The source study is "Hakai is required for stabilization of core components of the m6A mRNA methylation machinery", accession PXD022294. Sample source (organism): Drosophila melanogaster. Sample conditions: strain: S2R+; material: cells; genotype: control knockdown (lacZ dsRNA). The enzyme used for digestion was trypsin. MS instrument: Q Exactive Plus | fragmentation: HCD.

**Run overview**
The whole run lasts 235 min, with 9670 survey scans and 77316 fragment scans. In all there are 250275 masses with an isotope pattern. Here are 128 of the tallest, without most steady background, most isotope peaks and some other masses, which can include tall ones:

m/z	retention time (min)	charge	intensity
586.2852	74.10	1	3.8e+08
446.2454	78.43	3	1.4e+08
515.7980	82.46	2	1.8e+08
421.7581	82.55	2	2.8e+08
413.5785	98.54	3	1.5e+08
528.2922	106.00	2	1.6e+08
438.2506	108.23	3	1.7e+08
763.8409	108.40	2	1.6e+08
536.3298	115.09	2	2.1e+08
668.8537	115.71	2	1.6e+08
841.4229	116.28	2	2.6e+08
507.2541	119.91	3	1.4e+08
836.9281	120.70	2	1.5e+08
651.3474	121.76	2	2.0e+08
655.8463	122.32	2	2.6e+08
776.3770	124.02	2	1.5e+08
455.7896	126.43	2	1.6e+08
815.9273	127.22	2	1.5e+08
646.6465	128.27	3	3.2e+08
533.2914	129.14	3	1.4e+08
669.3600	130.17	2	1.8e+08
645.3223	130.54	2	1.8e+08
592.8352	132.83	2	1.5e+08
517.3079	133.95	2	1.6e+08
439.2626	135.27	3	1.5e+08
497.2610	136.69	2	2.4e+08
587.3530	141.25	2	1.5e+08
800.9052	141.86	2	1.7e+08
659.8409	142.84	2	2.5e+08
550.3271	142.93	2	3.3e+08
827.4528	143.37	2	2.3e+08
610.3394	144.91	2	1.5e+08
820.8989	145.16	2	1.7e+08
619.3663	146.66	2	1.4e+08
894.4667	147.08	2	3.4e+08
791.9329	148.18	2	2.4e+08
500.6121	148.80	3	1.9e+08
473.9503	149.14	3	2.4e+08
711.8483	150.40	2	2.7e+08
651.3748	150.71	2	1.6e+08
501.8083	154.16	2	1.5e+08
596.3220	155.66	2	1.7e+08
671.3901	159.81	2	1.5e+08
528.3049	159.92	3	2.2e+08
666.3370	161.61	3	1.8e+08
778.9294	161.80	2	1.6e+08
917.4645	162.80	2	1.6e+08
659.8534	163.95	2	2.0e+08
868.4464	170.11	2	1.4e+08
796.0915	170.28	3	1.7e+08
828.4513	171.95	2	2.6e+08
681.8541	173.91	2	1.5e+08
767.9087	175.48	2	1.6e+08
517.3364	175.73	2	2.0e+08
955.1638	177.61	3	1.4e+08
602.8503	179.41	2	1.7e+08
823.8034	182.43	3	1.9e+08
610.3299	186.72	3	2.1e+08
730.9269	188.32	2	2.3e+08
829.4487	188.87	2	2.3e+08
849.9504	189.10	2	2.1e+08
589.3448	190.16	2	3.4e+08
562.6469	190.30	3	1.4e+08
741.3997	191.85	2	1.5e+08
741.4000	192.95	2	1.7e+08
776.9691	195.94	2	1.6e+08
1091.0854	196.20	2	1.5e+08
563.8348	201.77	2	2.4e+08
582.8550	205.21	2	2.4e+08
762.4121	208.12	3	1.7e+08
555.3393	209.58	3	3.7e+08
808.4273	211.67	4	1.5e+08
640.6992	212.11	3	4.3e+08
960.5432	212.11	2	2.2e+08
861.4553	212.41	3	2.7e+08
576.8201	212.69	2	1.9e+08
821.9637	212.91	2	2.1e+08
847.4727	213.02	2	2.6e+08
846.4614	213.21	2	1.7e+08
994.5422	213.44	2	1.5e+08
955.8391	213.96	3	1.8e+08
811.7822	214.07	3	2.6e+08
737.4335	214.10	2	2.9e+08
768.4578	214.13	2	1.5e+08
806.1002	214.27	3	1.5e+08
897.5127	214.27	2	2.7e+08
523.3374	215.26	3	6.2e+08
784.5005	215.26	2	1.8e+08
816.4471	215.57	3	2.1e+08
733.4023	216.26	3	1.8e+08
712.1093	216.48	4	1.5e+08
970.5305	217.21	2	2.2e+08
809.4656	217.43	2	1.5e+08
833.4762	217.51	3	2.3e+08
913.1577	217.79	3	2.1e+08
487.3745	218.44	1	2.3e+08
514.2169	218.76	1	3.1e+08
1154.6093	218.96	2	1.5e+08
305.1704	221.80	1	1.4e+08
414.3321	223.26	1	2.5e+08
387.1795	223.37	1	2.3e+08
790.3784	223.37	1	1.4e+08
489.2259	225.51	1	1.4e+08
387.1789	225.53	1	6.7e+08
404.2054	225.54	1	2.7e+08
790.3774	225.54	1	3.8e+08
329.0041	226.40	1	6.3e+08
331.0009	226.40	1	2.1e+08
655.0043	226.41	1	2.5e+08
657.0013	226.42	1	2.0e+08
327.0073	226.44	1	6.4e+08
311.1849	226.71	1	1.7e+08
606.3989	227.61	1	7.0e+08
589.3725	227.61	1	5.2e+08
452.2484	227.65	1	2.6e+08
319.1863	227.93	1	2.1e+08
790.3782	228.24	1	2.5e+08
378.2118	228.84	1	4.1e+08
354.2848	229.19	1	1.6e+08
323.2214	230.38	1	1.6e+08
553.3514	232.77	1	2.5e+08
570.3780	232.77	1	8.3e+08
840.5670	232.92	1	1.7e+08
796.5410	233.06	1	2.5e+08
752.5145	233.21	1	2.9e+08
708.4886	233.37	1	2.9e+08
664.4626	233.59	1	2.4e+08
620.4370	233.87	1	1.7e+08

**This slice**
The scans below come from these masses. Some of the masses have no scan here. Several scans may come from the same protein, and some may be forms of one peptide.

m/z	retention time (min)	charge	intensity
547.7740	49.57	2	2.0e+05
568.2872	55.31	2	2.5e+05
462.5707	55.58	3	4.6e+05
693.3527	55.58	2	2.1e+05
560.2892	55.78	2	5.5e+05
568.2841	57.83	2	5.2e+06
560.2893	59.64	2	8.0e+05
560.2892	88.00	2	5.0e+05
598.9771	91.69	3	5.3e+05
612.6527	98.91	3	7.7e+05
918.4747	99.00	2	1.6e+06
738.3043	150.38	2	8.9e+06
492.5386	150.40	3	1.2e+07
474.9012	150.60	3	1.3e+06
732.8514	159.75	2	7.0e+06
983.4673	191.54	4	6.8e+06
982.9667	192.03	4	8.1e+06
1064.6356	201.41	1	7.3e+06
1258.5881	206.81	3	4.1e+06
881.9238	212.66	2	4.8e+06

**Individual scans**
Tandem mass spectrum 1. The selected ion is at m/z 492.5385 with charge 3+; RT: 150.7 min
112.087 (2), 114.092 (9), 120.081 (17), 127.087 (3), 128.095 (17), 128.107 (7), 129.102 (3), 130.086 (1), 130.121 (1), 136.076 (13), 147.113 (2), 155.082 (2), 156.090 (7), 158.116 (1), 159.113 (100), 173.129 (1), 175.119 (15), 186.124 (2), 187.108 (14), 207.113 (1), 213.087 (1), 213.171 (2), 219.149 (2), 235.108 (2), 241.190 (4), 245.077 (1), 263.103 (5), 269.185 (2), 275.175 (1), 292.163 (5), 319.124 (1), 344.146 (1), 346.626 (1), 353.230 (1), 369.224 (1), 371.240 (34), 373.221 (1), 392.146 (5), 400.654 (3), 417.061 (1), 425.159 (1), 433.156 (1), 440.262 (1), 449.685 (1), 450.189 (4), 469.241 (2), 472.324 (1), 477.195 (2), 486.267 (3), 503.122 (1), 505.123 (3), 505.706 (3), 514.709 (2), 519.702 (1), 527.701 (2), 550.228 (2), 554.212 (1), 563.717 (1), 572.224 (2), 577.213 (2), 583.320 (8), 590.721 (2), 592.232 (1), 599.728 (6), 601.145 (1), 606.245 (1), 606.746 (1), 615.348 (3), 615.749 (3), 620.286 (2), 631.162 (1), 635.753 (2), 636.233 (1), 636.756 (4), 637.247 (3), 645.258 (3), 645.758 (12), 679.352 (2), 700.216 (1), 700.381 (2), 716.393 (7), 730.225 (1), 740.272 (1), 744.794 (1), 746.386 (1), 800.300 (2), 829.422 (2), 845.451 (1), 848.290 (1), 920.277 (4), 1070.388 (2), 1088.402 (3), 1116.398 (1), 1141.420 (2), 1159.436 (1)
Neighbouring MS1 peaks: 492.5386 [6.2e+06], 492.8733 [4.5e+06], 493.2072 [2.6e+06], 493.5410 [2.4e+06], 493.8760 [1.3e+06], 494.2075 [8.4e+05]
Fragment assignments:
175.119,y1
371.240,y3
186.124,y3(2+)
486.267,y4
583.320,y5
292.163,y5(2+)
746.386,y6
845.451,y7
645.258,y10(2+)
187.108,b2
631.162,b5
730.225,b6
353.230,y3-18
469.241,y4-17
159.113,a2
213.087,internal PD
112.087,imm R-17
120.081,imm F
136.076,imm Y
Interpretation: SVFDEVYPDPVR and an iron(III) ion in place of three protons (+52.911 Da), position not fixed by the fragments, 90%
Source protein: Alanine--tRNA ligase, cytoplasmic (AlaRS, Q9VLM8)

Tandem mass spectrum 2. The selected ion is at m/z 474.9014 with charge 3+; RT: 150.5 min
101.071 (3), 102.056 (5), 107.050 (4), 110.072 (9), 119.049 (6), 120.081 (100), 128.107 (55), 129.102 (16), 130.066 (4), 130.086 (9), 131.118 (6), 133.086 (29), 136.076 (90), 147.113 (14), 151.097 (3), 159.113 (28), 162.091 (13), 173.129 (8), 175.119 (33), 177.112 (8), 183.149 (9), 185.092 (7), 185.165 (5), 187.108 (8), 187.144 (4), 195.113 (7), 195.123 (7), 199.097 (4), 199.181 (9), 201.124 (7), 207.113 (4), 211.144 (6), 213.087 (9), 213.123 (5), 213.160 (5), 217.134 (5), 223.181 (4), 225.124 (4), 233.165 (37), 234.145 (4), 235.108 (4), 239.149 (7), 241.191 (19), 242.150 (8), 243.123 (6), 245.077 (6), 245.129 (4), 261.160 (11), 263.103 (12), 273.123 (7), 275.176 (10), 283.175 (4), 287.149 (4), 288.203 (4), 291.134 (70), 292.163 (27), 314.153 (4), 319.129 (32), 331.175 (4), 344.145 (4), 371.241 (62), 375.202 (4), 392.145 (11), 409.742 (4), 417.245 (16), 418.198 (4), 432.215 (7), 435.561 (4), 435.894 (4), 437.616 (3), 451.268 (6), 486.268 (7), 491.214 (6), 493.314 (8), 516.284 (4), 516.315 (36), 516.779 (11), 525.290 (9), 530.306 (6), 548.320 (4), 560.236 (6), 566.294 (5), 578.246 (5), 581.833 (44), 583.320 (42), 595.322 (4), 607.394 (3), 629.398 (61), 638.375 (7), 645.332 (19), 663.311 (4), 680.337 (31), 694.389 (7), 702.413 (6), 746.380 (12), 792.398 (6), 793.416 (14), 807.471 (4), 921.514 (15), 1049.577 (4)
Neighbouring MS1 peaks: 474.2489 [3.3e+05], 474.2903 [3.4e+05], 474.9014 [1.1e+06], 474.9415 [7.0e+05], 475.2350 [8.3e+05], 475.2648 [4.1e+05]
Against scan 1, the neutral mass is about 52.91 Da lighter. Recurring here: that scan's b2, y1, y3, y4, y5, y5(2+) and y6. Shifted by that mass: scan 1's b5 to 578.246.
Fragment assignments:
175.119,y1
371.241,y3
486.268,y4
583.320,y5
292.163,y5(2+)
746.380,y6
187.108,b2
578.246,b5
566.294,y5-17
560.236,b5-18
159.113,a2
344.145,internal DEV
392.145,internal FDE
491.214,internal VFDE
102.056,imm E
120.081,imm F
136.076,imm Y
Interpretation: SVFDEVYPDPVR, 99%
Source protein: Alanine--tRNA ligase, cytoplasmic (AlaRS, Q9VLM8)

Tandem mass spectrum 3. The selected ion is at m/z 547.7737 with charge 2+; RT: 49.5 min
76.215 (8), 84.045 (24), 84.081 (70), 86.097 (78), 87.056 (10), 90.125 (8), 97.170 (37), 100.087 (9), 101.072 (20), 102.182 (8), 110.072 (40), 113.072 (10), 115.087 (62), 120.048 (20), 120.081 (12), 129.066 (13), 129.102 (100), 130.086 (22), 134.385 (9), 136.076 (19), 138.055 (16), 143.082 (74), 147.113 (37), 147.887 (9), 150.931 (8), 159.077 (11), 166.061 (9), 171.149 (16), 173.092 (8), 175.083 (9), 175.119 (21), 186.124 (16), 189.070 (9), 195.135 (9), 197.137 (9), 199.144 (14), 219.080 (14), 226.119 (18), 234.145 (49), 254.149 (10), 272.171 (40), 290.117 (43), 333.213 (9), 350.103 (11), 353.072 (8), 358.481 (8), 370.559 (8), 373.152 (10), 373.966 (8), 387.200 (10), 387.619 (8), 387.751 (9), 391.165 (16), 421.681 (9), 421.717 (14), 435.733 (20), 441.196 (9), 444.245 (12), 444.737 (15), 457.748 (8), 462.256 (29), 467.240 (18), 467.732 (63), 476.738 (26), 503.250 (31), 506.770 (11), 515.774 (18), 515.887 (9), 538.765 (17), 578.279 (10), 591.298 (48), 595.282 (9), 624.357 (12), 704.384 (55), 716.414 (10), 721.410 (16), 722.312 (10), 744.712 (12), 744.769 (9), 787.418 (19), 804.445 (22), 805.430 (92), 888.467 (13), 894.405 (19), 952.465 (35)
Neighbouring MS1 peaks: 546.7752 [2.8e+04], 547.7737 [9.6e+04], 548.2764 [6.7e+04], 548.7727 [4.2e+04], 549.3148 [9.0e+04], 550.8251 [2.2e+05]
Fragment assignments:
147.113,y1
234.145,y2
333.213,y3
462.256,y4
591.298,y5
704.384,y6
805.430,y7
952.465,y8
476.738,y8(2+)
143.082,b2
290.117,b3
391.165,b4
129.102,y1-18
130.086,y1-17
444.245,y4-18
787.418,y7-18
888.467,y8-64
444.737,y8-64(2+)
467.732,y8-18(2+)
503.250,y9-18(2+)
226.119,b3-64
373.152,b4-18
115.087,a2
515.774,parent-64(2+)
538.765,parent-18(2+)
219.080,internal AM[Oxidation]
84.045,imm E-18
84.081,imm K-17
86.097,imm L/I
Interpretation: AAM[Oxidation]TIEQ[Deamidated]VSK, 99%
Source protein: Alanine--tRNA ligase, cytoplasmic (AlaRS, Q9VLM8)

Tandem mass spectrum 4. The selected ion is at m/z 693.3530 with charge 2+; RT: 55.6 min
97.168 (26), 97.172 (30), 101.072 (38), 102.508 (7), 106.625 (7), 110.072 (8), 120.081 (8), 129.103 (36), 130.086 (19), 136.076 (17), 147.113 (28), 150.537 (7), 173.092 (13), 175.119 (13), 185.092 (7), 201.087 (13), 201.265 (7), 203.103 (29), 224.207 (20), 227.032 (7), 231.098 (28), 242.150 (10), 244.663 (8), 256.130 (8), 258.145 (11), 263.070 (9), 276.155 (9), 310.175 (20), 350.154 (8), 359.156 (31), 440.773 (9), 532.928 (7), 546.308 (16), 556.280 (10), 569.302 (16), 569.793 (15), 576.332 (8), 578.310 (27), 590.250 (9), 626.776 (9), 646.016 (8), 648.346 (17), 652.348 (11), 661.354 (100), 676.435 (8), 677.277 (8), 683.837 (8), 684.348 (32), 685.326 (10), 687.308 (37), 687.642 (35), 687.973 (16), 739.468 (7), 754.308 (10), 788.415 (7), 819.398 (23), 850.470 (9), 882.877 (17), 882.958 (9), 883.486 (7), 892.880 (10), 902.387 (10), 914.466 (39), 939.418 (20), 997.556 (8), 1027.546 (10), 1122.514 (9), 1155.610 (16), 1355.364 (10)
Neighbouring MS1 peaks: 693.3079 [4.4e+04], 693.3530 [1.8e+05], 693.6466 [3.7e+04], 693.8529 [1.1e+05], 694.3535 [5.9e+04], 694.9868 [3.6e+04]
Fragment assignments:
147.113,y1
310.175,y2
556.280,y4
685.326,y5
914.466,y7
1027.546,y8
1155.610,y9
578.310,y9(2+)
231.098,b2
359.156,b3
129.103,y1-18
130.086,y1-17
850.470,y7-64
546.308,y9-64(2+)
569.302,y9-18(2+)
569.793,y9-17(2+)
203.103,a2
661.354,parent-64(2+)
684.348,parent-18(2+)
101.072,imm Q
136.076,imm Y
Interpretation: TEQLTKEM[Oxidation]VYK, 99%
Source protein: Alanine--tRNA ligase, cytoplasmic (AlaRS, Q9VLM8)

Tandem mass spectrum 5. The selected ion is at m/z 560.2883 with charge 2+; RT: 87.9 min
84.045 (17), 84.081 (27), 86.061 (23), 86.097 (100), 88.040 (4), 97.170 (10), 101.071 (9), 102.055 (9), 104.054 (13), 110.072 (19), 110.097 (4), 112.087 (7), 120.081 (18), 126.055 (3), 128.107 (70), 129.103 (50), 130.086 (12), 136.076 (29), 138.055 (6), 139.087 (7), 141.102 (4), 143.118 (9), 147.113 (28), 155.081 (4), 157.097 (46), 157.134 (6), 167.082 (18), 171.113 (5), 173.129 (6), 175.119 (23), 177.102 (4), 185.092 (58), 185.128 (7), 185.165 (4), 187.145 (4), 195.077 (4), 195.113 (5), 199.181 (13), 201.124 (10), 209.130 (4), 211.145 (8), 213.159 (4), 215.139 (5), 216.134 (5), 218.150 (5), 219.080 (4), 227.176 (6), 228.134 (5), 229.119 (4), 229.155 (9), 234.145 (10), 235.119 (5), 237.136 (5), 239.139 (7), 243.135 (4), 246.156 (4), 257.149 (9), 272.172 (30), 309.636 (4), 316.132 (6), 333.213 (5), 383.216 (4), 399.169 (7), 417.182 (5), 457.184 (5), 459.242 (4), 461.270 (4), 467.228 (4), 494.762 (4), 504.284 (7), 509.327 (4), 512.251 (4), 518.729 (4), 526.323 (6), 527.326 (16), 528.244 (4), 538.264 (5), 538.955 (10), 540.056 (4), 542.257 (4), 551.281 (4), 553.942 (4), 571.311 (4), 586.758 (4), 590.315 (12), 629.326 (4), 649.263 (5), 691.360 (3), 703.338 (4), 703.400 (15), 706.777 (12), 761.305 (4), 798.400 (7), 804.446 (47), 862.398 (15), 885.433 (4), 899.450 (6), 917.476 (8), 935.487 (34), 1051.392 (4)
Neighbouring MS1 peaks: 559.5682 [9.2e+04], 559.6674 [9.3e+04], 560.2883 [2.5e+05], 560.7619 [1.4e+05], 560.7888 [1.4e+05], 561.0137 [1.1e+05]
Compared with scan 3, this peptide measures about 25.03 Da heavier. Recurring here: scan 3's y1, y2 and y3.
Fragment assignments:
147.113,y1
234.145,y2
333.213,y3
461.270,y4
590.315,y5
703.400,y6
804.446,y7
935.487,y8
185.092,b2
316.132,b3
417.182,b4
129.103,y1-18
130.086,y1-17
216.134,y2-18
917.476,y8-18
459.242,y8-18(2+)
494.762,y9-18(2+)
167.082,b2-18
399.169,b4-18
512.251,b5-18
86.061,a1
157.097,a2
551.281,parent-18(2+)
187.145,internal TI-28
215.139,internal TI
228.134,internal QV
243.135,internal IE
84.045,imm E-18
84.081,imm K-17
86.097,imm L/I
101.071,imm Q
102.055,imm E
104.054,imm M
Interpretation: [Acetyl]-AAMTIEQVSK, 80%
Source protein: Alanine--tRNA ligase, cytoplasmic (AlaRS, Q9VLM8), if the peptide is right

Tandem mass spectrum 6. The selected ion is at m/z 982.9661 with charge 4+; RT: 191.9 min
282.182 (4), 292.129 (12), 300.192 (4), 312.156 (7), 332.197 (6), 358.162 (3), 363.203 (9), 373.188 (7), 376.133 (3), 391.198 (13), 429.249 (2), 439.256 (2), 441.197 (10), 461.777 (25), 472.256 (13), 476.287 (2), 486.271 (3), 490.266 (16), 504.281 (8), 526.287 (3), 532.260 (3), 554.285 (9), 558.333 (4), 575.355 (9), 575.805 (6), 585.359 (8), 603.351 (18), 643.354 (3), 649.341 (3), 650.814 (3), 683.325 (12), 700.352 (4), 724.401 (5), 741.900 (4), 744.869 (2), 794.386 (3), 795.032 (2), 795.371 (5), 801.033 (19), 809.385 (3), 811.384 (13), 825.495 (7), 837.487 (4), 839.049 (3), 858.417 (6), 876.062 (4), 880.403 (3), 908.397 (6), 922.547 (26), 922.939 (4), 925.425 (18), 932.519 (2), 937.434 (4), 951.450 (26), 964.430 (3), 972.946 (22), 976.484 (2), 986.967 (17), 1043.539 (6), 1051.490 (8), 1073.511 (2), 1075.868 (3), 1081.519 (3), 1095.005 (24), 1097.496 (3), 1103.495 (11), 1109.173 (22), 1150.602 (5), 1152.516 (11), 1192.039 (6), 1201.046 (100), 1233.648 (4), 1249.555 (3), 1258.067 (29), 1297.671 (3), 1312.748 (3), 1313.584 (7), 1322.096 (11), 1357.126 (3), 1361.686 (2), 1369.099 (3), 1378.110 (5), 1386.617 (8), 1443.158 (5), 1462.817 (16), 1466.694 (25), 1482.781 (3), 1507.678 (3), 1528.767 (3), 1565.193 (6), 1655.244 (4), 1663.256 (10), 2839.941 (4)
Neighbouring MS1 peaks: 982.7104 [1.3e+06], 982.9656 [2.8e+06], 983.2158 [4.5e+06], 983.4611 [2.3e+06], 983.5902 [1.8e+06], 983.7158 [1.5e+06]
Fragment assignments:
391.198,y9(3+)
650.814,y10(2+)
700.352,y11(2+)
794.386,y13(2+)
858.417,y14(2+)
922.939,y15(2+)
951.450,y16(2+)
986.967,y17(2+)
1051.490,y18(2+)
1095.005,y19(2+)
1152.516,y20(2+)
1201.046,y21(2+)
801.033,y21(3+)
1258.067,y22(2+)
839.049,y22(3+)
1322.096,y23(2+)
1386.617,y24(2+)
1443.158,y25(2+)
1507.678,y26(2+)
1565.193,y27(2+)
1663.256,y29(2+)
1109.173,y29(3+)
300.192,b3
504.281,b5
603.351,b6
1043.539,b10
1192.039,y21-18(2+)
1249.555,y22-17(2+)
1313.584,y23-17(2+)
1378.110,y24-17(2+)
282.182,b3-18
429.249,b4-18
486.271,b5-18
476.287,a5
575.355,a6
292.129,internal SFG
312.156,internal PVD
358.162,internal DEL
376.133,internal FC[Nethylmaleimide]
441.197,internal PVDE
554.285,internal PVDEL
683.325,internal PVDELE
Interpretation: VISFGVPVDELEQNPDSEAGEQTSVEFC[Nethylmaleimide]GGTHLRR with an M+1 precursor, 99%
Source protein: Alanine--tRNA ligase, cytoplasmic (AlaRS, Q9VLM8)

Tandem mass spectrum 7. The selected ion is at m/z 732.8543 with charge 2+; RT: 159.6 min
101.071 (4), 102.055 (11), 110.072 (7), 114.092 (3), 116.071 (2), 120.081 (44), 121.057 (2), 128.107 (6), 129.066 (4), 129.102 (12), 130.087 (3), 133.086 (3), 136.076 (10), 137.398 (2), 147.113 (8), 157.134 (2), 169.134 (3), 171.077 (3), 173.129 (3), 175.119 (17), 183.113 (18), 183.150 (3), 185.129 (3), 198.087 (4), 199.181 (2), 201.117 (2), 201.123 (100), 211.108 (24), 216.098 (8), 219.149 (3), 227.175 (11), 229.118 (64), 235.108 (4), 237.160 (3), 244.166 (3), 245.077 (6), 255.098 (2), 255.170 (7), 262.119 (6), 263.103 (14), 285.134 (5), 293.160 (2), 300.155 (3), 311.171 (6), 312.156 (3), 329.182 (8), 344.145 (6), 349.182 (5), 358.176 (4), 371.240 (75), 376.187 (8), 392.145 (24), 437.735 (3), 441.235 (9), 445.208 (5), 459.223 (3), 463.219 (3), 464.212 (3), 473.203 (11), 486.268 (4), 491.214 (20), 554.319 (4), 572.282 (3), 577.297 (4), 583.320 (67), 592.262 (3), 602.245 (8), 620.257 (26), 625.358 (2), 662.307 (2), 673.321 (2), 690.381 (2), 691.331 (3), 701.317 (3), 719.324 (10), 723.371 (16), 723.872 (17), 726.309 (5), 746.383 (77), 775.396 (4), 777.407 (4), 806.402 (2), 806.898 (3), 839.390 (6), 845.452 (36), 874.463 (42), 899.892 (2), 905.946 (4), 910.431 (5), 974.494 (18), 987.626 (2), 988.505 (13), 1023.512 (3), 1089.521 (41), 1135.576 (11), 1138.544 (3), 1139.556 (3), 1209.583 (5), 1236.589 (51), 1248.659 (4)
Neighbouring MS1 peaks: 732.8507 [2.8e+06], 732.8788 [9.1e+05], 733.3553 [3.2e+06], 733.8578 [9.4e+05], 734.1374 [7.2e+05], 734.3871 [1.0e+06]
Against scan 2, this peptide measures about 42.01 Da heavier. Shared peaks include scan 2's y1, y3, y4, y5 and y6. Moved by the same mass: that scan's b2 to 229.118, b5 to 620.257.
Fragment assignments:
175.119,y1
371.240,y3
486.268,y4
583.320,y5
746.383,y6
845.452,y7
974.494,y8
1089.521,y9
1236.589,y10
229.118,b2
376.187,b3
491.214,b4
620.257,b5
719.324,b6
211.108,b2-18
358.176,b3-18
473.203,b4-18
602.245,b5-18
701.317,b6-18
102.055,a1
201.123,a2
463.219,a4
592.262,a5
691.331,a6
235.108,internal FD-28
245.077,internal DE
263.103,internal FD
312.156,internal DPV
344.145,internal DEV
392.145,internal FDE
120.081,imm F
136.076,imm Y
Interpretation: [Acetyl]-SVFDEVYPDPVR, 70%
Source protein: Alanine--tRNA ligase, cytoplasmic (AlaRS, Q9VLM8), if the peptide is right

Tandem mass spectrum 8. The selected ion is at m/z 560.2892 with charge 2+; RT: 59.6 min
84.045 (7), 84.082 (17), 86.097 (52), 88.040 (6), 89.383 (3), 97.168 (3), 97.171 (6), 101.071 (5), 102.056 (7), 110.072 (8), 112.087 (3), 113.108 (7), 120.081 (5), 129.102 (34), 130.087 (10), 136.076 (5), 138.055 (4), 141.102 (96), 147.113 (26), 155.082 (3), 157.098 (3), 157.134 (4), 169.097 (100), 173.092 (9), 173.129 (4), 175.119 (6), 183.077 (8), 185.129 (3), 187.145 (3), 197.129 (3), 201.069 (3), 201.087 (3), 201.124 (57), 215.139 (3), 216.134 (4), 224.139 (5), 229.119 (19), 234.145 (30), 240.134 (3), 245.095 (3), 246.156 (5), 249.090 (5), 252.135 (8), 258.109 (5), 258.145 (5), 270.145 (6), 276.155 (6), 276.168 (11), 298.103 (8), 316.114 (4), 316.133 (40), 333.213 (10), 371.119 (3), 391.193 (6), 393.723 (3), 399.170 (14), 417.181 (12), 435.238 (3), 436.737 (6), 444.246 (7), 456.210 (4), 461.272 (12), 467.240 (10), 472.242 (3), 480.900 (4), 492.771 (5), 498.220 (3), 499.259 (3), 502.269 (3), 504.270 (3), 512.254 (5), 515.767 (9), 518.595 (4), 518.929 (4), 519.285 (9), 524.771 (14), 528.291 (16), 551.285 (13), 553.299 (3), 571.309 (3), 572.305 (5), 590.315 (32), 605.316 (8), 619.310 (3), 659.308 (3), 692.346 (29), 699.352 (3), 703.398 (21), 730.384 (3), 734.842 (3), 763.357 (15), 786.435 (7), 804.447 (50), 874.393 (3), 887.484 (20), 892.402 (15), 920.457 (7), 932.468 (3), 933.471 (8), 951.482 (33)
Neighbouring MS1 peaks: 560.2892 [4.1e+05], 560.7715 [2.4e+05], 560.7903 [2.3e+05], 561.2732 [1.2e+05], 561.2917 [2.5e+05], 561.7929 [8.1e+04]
Relative to scan 3, the neutral mass is about 25.03 Da heavier. The peaks in common include that scan's y1, y2 and y3.
Fragment assignments:
147.113,y1
234.145,y2
333.213,y3
461.272,y4
590.315,y5
703.398,y6
804.447,y7
951.482,y8
169.097,b2
316.133,b3
417.181,b4
659.308,b6
129.102,y1-18
130.087,y1-17
216.134,y2-18
444.246,y4-17
572.305,y5-18
786.435,y7-18
393.723,y7-18(2+)
887.484,y8-64
933.471,y8-18
467.240,y8-18(2+)
252.135,b3-64
399.170,b4-18
512.254,b5-18
141.102,a2
528.291,parent-64(2+)
551.285,parent-18(2+)
187.145,internal TI-28
197.129,internal TI-18
215.139,internal TI
249.090,internal M[Oxidation]T
258.109,internal EQ
472.242,internal TIEQ
84.045,imm E-18
84.082,imm K-17
86.097,imm L/I
101.071,imm Q
102.056,imm E
Interpretation: [Delta:H(2)C(2)]-AAM[Oxidation]TIEQVSK, 85%
Source protein: Alanine--tRNA ligase, cytoplasmic (AlaRS, Q9VLM8)

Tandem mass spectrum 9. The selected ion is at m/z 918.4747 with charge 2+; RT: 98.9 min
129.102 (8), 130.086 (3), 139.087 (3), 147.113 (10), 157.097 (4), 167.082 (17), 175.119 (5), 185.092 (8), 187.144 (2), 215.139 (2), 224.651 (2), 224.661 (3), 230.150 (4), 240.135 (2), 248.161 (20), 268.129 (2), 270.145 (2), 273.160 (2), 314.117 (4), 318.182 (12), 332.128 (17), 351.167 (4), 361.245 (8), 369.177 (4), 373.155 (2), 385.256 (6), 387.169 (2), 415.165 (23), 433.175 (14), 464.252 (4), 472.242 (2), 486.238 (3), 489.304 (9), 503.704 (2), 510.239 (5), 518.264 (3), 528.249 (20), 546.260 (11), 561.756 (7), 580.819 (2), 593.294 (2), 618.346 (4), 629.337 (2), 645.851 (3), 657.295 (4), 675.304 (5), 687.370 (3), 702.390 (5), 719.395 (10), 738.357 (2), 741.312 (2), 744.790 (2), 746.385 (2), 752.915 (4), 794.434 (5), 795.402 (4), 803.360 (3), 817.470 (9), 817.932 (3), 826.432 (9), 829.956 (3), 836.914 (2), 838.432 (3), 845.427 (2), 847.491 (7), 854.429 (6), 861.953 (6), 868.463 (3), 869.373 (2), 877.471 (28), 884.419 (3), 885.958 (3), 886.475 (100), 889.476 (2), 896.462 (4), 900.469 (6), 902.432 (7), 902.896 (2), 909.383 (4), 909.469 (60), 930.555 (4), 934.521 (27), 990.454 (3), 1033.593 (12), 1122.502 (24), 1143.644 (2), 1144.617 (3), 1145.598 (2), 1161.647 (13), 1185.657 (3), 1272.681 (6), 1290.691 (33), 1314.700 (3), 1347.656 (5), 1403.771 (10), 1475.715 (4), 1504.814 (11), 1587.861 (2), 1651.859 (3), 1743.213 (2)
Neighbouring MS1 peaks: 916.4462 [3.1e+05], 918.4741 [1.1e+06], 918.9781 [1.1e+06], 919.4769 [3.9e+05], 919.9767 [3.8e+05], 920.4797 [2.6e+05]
Fragment assignments:
147.113,y1
248.161,y2
361.245,y3
489.304,y4
618.346,y5
719.395,y6
847.491,y7
934.521,y8
1033.593,y9
1161.647,y10
1290.691,y11
645.851,y11(2+)
1403.771,y12
702.390,y12(2+)
1504.814,y13
752.915,y13(2+)
1651.859,y14
826.432,y14(2+)
861.953,y15(2+)
185.092,b2
332.128,b3
433.175,b4
546.260,b5
675.304,b6
803.360,b7
902.432,b8
1347.656,b12
1475.715,b13
738.357,b13(2+)
845.427,b15(2+)
129.102,y1-18
130.086,y1-17
230.150,y2-18
1143.644,y10-18
1144.617,y10-17
1272.681,y11-18
1587.861,y14-64
794.434,y14-64(2+)
829.956,y15-64(2+)
167.082,b2-18
268.129,b3-64
314.117,b3-18
369.177,b4-64
415.165,b4-18
528.249,b5-18
657.295,b6-18
838.432,b8-64
884.419,b8-18
836.914,b15-17(2+)
157.097,a2
518.264,a5
886.475,parent-64(2+)
909.469,parent-18(2+)
187.144,internal TI-28
215.139,internal TI
472.242,internal TIEQ
Interpretation: [Acetyl]-AAM[Oxidation]TIEQVSKTEQLTK, 85%
Source protein: Alanine--tRNA ligase, cytoplasmic (AlaRS, Q9VLM8)

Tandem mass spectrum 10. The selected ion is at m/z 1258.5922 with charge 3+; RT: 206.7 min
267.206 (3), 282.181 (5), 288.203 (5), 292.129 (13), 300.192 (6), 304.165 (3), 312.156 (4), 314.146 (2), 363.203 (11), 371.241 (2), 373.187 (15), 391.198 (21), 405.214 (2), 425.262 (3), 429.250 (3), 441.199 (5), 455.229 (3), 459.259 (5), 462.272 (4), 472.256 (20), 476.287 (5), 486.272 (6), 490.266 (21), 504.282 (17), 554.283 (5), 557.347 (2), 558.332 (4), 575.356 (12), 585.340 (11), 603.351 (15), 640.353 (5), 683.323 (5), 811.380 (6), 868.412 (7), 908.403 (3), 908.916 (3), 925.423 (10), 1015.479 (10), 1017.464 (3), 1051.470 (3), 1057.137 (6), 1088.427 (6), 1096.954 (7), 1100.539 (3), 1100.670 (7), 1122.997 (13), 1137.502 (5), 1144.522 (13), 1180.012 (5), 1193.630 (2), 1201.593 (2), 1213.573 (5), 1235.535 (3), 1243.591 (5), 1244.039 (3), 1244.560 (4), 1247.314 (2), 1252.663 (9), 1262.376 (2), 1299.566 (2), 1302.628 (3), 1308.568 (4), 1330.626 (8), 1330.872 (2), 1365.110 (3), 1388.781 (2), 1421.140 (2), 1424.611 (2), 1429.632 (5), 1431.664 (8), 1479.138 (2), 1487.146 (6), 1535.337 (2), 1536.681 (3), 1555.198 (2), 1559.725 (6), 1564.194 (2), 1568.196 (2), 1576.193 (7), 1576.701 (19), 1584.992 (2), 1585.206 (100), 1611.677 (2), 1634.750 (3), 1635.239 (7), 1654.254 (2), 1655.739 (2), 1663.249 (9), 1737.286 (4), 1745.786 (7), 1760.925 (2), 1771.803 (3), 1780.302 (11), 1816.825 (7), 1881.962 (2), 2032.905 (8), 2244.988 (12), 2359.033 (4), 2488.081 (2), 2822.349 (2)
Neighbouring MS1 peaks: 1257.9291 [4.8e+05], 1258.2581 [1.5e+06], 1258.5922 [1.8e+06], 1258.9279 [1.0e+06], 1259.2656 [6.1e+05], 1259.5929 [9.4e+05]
Fragment assignments:
288.203,y2
425.262,y3
640.353,y6
868.412,y7
1015.479,y8
1144.522,y9
1243.591,y10
1330.626,y11
1431.664,y12
1559.725,y13
1745.786,y15
1816.825,y16
908.916,y16(2+)
2032.905,y18
2244.988,y20
1122.997,y20(2+)
2359.033,y21
1180.012,y21(2+)
1244.039,y22(2+)
1308.568,y23(2+)
1365.110,y24(2+)
1429.632,y25(2+)
1487.146,y26(2+)
1536.681,y27(2+)
1585.206,y28(2+)
1634.750,y29(2+)
1663.249,y30(2+)
1780.302,y32(2+)
300.192,b3
504.282,b5
603.351,b6
1235.535,y22-17(2+)
1299.566,y23-18(2+)
1576.193,y28-18(2+)
1576.701,y28-17(2+)
1654.254,y30-18(2+)
1771.803,y32-17(2+)
282.181,b3-18
429.250,b4-18
486.272,b5-18
585.340,b6-18
476.287,a5
575.356,a6
292.129,internal SFG
304.165,internal FGV
312.156,internal PVD
391.198,internal SFGV
405.214,internal ISFG
441.199,internal PVDE
554.283,internal PVDEL
683.323,internal PVDELE
1635.239,y29(2+) 13C
Interpretation: VISFGVPVDELEQNPDSEAGEQTSVEFC[Nethylmaleimide]GGTHLR with an M+2 precursor, 99%
Source protein: Alanine--tRNA ligase, cytoplasmic (AlaRS, Q9VLM8)

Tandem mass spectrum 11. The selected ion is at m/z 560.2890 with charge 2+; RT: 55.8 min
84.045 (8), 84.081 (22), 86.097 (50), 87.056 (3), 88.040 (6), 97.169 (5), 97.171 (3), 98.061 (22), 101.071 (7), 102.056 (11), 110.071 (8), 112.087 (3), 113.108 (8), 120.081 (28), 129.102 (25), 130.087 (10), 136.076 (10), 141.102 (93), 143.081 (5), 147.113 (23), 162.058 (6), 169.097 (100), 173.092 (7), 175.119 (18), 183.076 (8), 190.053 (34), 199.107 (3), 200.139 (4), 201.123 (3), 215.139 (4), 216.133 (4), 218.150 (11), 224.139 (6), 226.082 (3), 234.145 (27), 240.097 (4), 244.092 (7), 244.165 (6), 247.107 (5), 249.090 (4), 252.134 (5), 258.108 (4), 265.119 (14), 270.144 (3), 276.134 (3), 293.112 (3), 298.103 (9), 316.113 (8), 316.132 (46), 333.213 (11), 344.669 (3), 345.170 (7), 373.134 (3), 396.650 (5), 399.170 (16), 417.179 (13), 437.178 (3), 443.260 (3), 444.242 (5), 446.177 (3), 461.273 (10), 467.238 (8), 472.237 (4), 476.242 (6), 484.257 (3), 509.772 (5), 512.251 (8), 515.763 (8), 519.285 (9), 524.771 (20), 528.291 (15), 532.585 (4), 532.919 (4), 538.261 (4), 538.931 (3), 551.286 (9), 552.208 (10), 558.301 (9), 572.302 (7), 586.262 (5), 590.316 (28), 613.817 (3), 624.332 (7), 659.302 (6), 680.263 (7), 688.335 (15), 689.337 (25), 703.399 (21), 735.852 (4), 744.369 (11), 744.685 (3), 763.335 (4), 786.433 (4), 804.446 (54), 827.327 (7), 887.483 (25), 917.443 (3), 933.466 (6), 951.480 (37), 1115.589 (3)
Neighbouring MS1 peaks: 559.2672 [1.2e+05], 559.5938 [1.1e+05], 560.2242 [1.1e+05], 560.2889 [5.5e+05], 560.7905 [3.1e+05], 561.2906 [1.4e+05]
The same precursor as scan 8, but 4 min earlier. The peaks in common include scan 8's y1, y2, y3, y4, y5, y6, y7 and y8.
Fragment assignments:
147.113,y1
234.145,y2
333.213,y3
461.273,y4
590.316,y5
703.399,y6
804.446,y7
951.480,y8
476.242,y8(2+)
98.061,b1
169.097,b2
316.132,b3
417.179,b4
659.302,b6
129.102,y1-18
130.087,y1-17
216.133,y2-18
443.260,y4-18
444.242,y4-17
572.302,y5-18
786.433,y7-18
887.483,y8-64
933.466,y8-18
467.238,y8-18(2+)
252.134,b3-64
399.170,b4-18
512.251,b5-18
141.102,a2
528.291,parent-64(2+)
551.286,parent-18(2+)
215.139,internal TI
240.097,internal EQ-18
249.090,internal M[Oxidation]T
258.108,internal EQ
472.237,internal TIEQ
84.045,imm E-18
84.081,imm K-17
86.097,imm L/I
101.071,imm Q
102.056,imm E
Interpretation: [Delta:H(2)C(2)]-AAM[Oxidation]TIEQVSK, 85%
Source protein: Alanine--tRNA ligase, cytoplasmic (AlaRS, Q9VLM8)

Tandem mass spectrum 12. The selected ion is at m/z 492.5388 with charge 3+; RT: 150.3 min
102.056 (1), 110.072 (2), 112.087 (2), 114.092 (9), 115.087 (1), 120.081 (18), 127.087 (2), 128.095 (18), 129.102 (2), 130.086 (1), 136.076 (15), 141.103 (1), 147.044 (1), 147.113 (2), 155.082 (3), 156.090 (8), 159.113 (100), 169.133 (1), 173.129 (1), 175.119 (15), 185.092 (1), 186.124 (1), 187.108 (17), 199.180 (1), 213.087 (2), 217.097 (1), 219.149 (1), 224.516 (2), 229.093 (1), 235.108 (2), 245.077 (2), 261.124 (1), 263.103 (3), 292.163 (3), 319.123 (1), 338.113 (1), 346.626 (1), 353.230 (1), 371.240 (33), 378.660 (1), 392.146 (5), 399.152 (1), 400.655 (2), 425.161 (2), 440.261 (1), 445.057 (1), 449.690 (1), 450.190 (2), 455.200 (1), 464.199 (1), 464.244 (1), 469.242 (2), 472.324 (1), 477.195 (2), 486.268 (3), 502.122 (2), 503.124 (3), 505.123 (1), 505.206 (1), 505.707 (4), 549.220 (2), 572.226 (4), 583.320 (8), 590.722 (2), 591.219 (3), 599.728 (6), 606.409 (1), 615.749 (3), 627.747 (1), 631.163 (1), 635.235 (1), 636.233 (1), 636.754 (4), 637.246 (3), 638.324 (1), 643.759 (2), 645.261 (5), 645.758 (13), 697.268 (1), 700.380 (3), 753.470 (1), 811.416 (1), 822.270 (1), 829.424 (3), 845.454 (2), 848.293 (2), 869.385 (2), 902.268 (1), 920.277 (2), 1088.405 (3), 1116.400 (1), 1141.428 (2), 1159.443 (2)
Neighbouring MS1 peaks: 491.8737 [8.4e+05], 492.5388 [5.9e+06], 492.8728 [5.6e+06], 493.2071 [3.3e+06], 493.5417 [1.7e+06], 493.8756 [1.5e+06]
Same precursor as scan 1 and at about the same time. The peaks in common include that scan's y1, y3, y3(2+), y4, y5, y5(2+), y7 and y10(2+).
Fragment assignments:
175.119,y1
371.240,y3
186.124,y3(2+)
486.268,y4
583.320,y5
292.163,y5(2+)
845.454,y7
645.261,y10(2+)
187.108,b2
631.163,b5
353.230,y3-18
469.242,y4-17
159.113,a2
185.092,internal PD-28
213.087,internal PD
261.124,internal YP
445.057,internal FD[Cation:Fe]E
102.056,imm E
112.087,imm R-17
120.081,imm F
136.076,imm Y
Interpretation: SVFDEVYPDPVR with an iron(III) ion in place of three protons (+52.911 Da); the site is not settled, 90%
Source protein: Alanine--tRNA ligase, cytoplasmic (AlaRS, Q9VLM8)

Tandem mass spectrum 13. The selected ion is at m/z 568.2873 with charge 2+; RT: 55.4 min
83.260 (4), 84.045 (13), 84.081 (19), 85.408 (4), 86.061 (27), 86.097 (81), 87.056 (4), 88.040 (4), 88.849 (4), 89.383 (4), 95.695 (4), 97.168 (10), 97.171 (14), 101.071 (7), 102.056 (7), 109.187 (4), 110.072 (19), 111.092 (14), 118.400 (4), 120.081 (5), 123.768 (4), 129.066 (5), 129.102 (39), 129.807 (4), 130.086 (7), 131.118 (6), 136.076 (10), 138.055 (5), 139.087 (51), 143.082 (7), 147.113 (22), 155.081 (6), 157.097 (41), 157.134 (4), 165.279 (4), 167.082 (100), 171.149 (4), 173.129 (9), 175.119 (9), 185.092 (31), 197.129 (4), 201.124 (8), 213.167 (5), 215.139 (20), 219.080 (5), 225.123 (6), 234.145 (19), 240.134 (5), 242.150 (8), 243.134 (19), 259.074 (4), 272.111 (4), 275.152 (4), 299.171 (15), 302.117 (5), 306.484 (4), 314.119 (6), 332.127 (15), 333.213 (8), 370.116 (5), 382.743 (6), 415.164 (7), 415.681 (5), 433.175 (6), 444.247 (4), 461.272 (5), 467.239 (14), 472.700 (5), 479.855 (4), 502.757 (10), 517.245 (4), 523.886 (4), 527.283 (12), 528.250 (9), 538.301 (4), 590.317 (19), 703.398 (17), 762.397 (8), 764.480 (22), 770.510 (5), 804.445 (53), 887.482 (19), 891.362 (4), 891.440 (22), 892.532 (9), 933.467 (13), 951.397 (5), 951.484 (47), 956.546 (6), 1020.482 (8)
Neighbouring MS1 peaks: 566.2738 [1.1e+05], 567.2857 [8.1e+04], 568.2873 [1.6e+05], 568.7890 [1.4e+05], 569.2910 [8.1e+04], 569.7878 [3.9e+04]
Compared with scan 9, this peptide measures about 700.37 Da lighter. Shared peaks include that scan's b2, b3, b4 and y1. Moved by the same mass: scan 9's y8 to 234.145 (y2 here), y9 to 333.213 (y3 here), y10 to 461.272 (y4 here), y11 to 590.317 (y5 here), y12 to 703.398 (y6 here).
Fragment assignments:
147.113,y1
234.145,y2
333.213,y3
461.272,y4
590.317,y5
703.398,y6
804.445,y7
951.484,y8
185.092,b2
332.127,b3
433.175,b4
129.102,y1-18
130.086,y1-17
444.247,y4-17
887.482,y8-64
933.467,y8-18
467.239,y8-18(2+)
502.757,y9-18(2+)
167.082,b2-18
314.119,b3-18
415.164,b4-18
528.250,b5-18
86.061,a1
157.097,a2
197.129,internal TI-18
215.139,internal TI
219.080,internal AM[Oxidation]
225.123,internal IE-18
243.134,internal IE
84.045,imm E-18
84.081,imm K-17
86.097,imm L/I
101.071,imm Q
102.056,imm E
Interpretation: [Acetyl]-AAM[Oxidation]TIEQVSK, 75%
Source protein: Alanine--tRNA ligase, cytoplasmic (AlaRS, Q9VLM8), if the peptide is right

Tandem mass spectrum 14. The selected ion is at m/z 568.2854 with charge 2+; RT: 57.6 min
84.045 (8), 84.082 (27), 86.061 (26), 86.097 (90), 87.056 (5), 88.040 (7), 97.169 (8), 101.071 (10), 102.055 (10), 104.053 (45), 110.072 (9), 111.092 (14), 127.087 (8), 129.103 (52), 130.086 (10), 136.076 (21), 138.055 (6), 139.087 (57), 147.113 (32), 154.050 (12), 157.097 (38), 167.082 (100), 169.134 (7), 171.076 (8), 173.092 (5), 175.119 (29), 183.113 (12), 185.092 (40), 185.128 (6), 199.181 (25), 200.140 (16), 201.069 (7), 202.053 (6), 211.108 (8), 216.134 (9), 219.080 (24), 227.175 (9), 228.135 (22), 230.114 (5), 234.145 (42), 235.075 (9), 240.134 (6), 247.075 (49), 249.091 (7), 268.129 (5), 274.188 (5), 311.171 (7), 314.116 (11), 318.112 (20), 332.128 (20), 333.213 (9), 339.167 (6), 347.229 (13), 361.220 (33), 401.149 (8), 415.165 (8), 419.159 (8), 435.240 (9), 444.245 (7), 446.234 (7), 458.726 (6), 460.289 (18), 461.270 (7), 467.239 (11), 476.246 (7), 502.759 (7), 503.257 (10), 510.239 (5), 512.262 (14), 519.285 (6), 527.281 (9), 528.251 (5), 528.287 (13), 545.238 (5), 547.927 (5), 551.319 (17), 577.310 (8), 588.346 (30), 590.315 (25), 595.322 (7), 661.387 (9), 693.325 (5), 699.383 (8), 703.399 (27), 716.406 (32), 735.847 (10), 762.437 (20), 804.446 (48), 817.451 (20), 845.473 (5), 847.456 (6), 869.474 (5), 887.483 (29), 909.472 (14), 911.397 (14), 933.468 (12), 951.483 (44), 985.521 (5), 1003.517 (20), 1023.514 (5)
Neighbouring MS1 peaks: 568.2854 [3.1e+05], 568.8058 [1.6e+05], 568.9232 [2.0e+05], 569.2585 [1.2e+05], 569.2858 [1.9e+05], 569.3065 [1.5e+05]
Compared with scan 9, this peptide measures about 700.38 Da lighter. Shared peaks include that scan's b2, b3 and y1. Shifted by that mass: that scan's y8 to 234.145 (y2 here), y9 to 333.213 (y3 here), y10 to 461.270 (y4 here), y11 to 590.315 (y5 here), y12 to 703.399 (y6 here).
Fragment assignments:
147.113,y1
234.145,y2
333.213,y3
461.270,y4
590.315,y5
703.399,y6
804.446,y7
951.483,y8
476.246,y8(2+)
185.092,b2
332.128,b3
129.103,y1-18
130.086,y1-17
216.134,y2-18
444.245,y4-17
887.483,y8-64
933.468,y8-18
467.239,y8-18(2+)
502.759,y9-18(2+)
167.082,b2-18
268.129,b3-64
314.116,b3-18
415.165,b4-18
528.251,b5-18
86.061,a1
157.097,a2
200.140,internal QV-28
219.080,internal AM[Oxidation]
228.135,internal QV
249.091,internal M[Oxidation]T
84.045,imm E-18
84.082,imm K-17
86.097,imm L/I
101.071,imm Q
102.055,imm E
104.053,imm M
Interpretation: [Acetyl]-AAM[Oxidation]TIEQVSK, 65%
Source protein: Alanine--tRNA ligase, cytoplasmic (AlaRS, Q9VLM8), if the peptide is right

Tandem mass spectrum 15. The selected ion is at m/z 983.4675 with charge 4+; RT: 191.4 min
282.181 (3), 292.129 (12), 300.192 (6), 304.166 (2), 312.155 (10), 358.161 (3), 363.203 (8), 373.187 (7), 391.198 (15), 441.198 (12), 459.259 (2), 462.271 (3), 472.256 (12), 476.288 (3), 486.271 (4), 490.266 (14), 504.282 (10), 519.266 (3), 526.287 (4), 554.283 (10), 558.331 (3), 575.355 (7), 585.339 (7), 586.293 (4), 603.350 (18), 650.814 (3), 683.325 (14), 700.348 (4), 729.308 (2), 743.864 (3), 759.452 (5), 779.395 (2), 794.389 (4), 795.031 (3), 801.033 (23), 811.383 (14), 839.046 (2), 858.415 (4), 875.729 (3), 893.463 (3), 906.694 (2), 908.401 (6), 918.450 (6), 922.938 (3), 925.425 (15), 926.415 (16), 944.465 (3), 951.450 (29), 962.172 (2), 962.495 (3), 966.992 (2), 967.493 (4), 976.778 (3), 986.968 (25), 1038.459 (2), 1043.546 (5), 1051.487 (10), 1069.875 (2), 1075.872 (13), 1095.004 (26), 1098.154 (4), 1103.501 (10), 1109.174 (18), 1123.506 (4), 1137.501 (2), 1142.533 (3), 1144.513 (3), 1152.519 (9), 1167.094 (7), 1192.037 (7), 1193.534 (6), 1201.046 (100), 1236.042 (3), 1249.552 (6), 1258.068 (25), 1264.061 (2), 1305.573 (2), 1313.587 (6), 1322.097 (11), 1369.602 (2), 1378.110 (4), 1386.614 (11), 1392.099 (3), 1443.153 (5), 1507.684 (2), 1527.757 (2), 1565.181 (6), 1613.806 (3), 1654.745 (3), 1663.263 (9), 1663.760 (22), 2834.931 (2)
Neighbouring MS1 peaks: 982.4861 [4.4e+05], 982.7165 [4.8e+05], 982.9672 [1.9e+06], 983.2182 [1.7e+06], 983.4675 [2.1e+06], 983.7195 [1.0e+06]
Fragment assignments:
586.293,y9(2+)
391.198,y9(3+)
650.814,y10(2+)
700.348,y11(2+)
743.864,y12(2+)
794.389,y13(2+)
858.415,y14(2+)
922.938,y15(2+)
951.450,y16(2+)
986.968,y17(2+)
1051.487,y18(2+)
1095.004,y19(2+)
1152.519,y20(2+)
1201.046,y21(2+)
801.033,y21(3+)
1258.068,y22(2+)
839.046,y22(3+)
1322.097,y23(2+)
1386.614,y24(2+)
1443.153,y25(2+)
1507.684,y26(2+)
1565.181,y27(2+)
1663.263,y29(2+)
1109.174,y29(3+)
300.192,b3
504.282,b5
603.350,b6
1043.546,b10
1527.757,b14
1192.037,y21-18(2+)
1249.552,y22-17(2+)
1313.587,y23-17(2+)
1378.110,y24-17(2+)
1654.745,y29-17(2+)
282.181,b3-18
486.271,b5-18
585.339,b6-18
476.288,a5
575.355,a6
292.129,internal SFG
304.166,internal FGV
312.155,internal PVD
358.161,internal DEL
441.198,internal PVDE
554.283,internal PVDEL
683.325,internal PVDELE
1663.760,y29(2+) 13C
Interpretation: VISFGVPVDELEQNPDSEAGEQTSVEFC[Nethylmaleimide]GGTHLRR with an M+3 precursor, 99%
Source protein: Alanine--tRNA ligase, cytoplasmic (AlaRS, Q9VLM8)

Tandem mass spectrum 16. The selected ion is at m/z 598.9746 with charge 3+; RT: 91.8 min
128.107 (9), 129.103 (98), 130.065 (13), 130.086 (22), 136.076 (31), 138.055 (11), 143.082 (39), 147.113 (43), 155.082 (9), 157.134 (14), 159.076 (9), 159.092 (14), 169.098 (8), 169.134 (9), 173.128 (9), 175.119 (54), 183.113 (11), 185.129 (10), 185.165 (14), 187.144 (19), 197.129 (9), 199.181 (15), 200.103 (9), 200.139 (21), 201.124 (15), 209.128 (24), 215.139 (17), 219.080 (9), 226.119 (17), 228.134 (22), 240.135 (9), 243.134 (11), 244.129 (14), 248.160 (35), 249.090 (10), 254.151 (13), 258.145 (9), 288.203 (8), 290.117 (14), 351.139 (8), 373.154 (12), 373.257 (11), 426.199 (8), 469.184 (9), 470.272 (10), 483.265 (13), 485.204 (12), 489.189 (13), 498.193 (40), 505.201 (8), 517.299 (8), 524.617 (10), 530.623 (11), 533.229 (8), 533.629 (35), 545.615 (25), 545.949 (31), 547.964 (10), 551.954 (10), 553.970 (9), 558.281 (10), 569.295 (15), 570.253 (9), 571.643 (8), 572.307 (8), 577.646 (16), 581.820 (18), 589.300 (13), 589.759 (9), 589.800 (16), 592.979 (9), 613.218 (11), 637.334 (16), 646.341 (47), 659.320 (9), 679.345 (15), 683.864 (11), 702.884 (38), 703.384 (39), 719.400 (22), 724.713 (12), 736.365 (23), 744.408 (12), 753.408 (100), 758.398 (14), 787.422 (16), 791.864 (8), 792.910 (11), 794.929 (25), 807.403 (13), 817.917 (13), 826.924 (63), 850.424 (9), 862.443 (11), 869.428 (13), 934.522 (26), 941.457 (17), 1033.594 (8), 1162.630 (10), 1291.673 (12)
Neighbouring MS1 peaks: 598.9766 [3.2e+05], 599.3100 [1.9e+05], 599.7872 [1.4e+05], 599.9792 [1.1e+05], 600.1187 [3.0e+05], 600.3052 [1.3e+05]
Relative to scan 3, the neutral mass is about 700.37 Da heavier. The peaks in common include scan 3's b2, b3 and y1. Shifted by that mass, divided by the ion's charge: that scan's y2 to 934.522 (y8 here), y3 to 1033.594 (y9 here), y4 to 1162.630 (y10 here), y5 to 1291.673 (y11 here), y8(2+) to 826.924 (y14(2+) here).
Fragment assignments:
147.113,y1
248.160,y2
719.400,y6
934.522,y8
1033.594,y9
517.299,y9(2+)
1162.630,y10
581.820,y10(2+)
1291.673,y11
646.341,y11(2+)
702.884,y12(2+)
753.408,y13(2+)
826.924,y14(2+)
862.443,y15(2+)
143.082,b2
290.117,b3
129.103,y1-18
130.086,y1-17
637.334,y11-18(2+)
744.408,y13-18(2+)
794.929,y14-64(2+)
817.917,y14-18(2+)
226.119,b3-64
373.154,b4-18
569.295,b6-64
577.646,parent-64(3+)
592.979,parent-18(3+)
703.384,y12(2+) 13C
Interpretation: AAM[Oxidation]TIEQ[Deamidated]VSKTEQLTK, 99%
Source protein: Alanine--tRNA ligase, cytoplasmic (AlaRS, Q9VLM8)

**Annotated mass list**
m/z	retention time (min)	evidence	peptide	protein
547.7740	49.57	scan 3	AAM[Oxidation]TIEQ[Deamidated]VSK	AlaRS
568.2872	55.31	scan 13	[Acetyl]-AAM[Oxidation]TIEQVSK (uncertain)	AlaRS, if the peptide is right
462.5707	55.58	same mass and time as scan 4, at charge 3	TEQLTKEM[Oxidation]VYK	AlaRS
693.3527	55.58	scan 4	TEQLTKEM[Oxidation]VYK	AlaRS
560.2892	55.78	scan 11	[Delta:H(2)C(2)]-AAM[Oxidation]TIEQVSK	AlaRS
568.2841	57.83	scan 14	[Acetyl]-AAM[Oxidation]TIEQVSK (uncertain)	AlaRS, if the peptide is right
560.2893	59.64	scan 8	[Delta:H(2)C(2)]-AAM[Oxidation]TIEQVSK	AlaRS
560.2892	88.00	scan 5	[Acetyl]-AAMTIEQVSK (uncertain)	AlaRS, if the peptide is right
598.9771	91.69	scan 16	AAM[Oxidation]TIEQ[Deamidated]VSKTEQLTK	AlaRS
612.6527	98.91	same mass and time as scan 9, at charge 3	[Acetyl]-AAM[Oxidation]TIEQVSKTEQLTK	AlaRS
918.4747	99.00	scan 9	[Acetyl]-AAM[Oxidation]TIEQVSKTEQLTK	AlaRS
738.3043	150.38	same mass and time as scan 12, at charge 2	SVFDEVYPDPVR, carrying an iron(III) ion in place of three protons (+52.911 Da) at an undetermined site	AlaRS
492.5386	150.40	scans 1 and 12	SVFDEVYPDPVR with an iron(III) ion in place of three protons (+52.911 Da); the site is not settled	AlaRS
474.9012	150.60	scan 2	SVFDEVYPDPVR	AlaRS
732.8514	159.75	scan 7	[Acetyl]-SVFDEVYPDPVR (uncertain)	AlaRS, if the peptide is right
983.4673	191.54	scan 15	VISFGVPVDELEQNPDSEAGEQTSVEFC[Nethylmaleimide]GGTHLRR with an M+3 precursor	AlaRS
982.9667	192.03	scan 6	VISFGVPVDELEQNPDSEAGEQTSVEFC[Nethylmaleimide]GGTHLRR with an M+1 precursor	AlaRS
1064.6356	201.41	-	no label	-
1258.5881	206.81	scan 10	VISFGVPVDELEQNPDSEAGEQTSVEFC[Nethylmaleimide]GGTHLR with an M+2 precursor	AlaRS
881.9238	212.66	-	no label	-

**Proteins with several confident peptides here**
- Scans 1, 2, 3, 4, 6, 8, 9, 10, 11, 12, 15 and 16: 6 peptides of Alanine--tRNA ligase, cytoplasmic (AlaRS, Q9VLM8). These scans cover residues 642-662 and 684-730 of its 966 residues. Scans 5, 7, 13 and 14 may belong here too.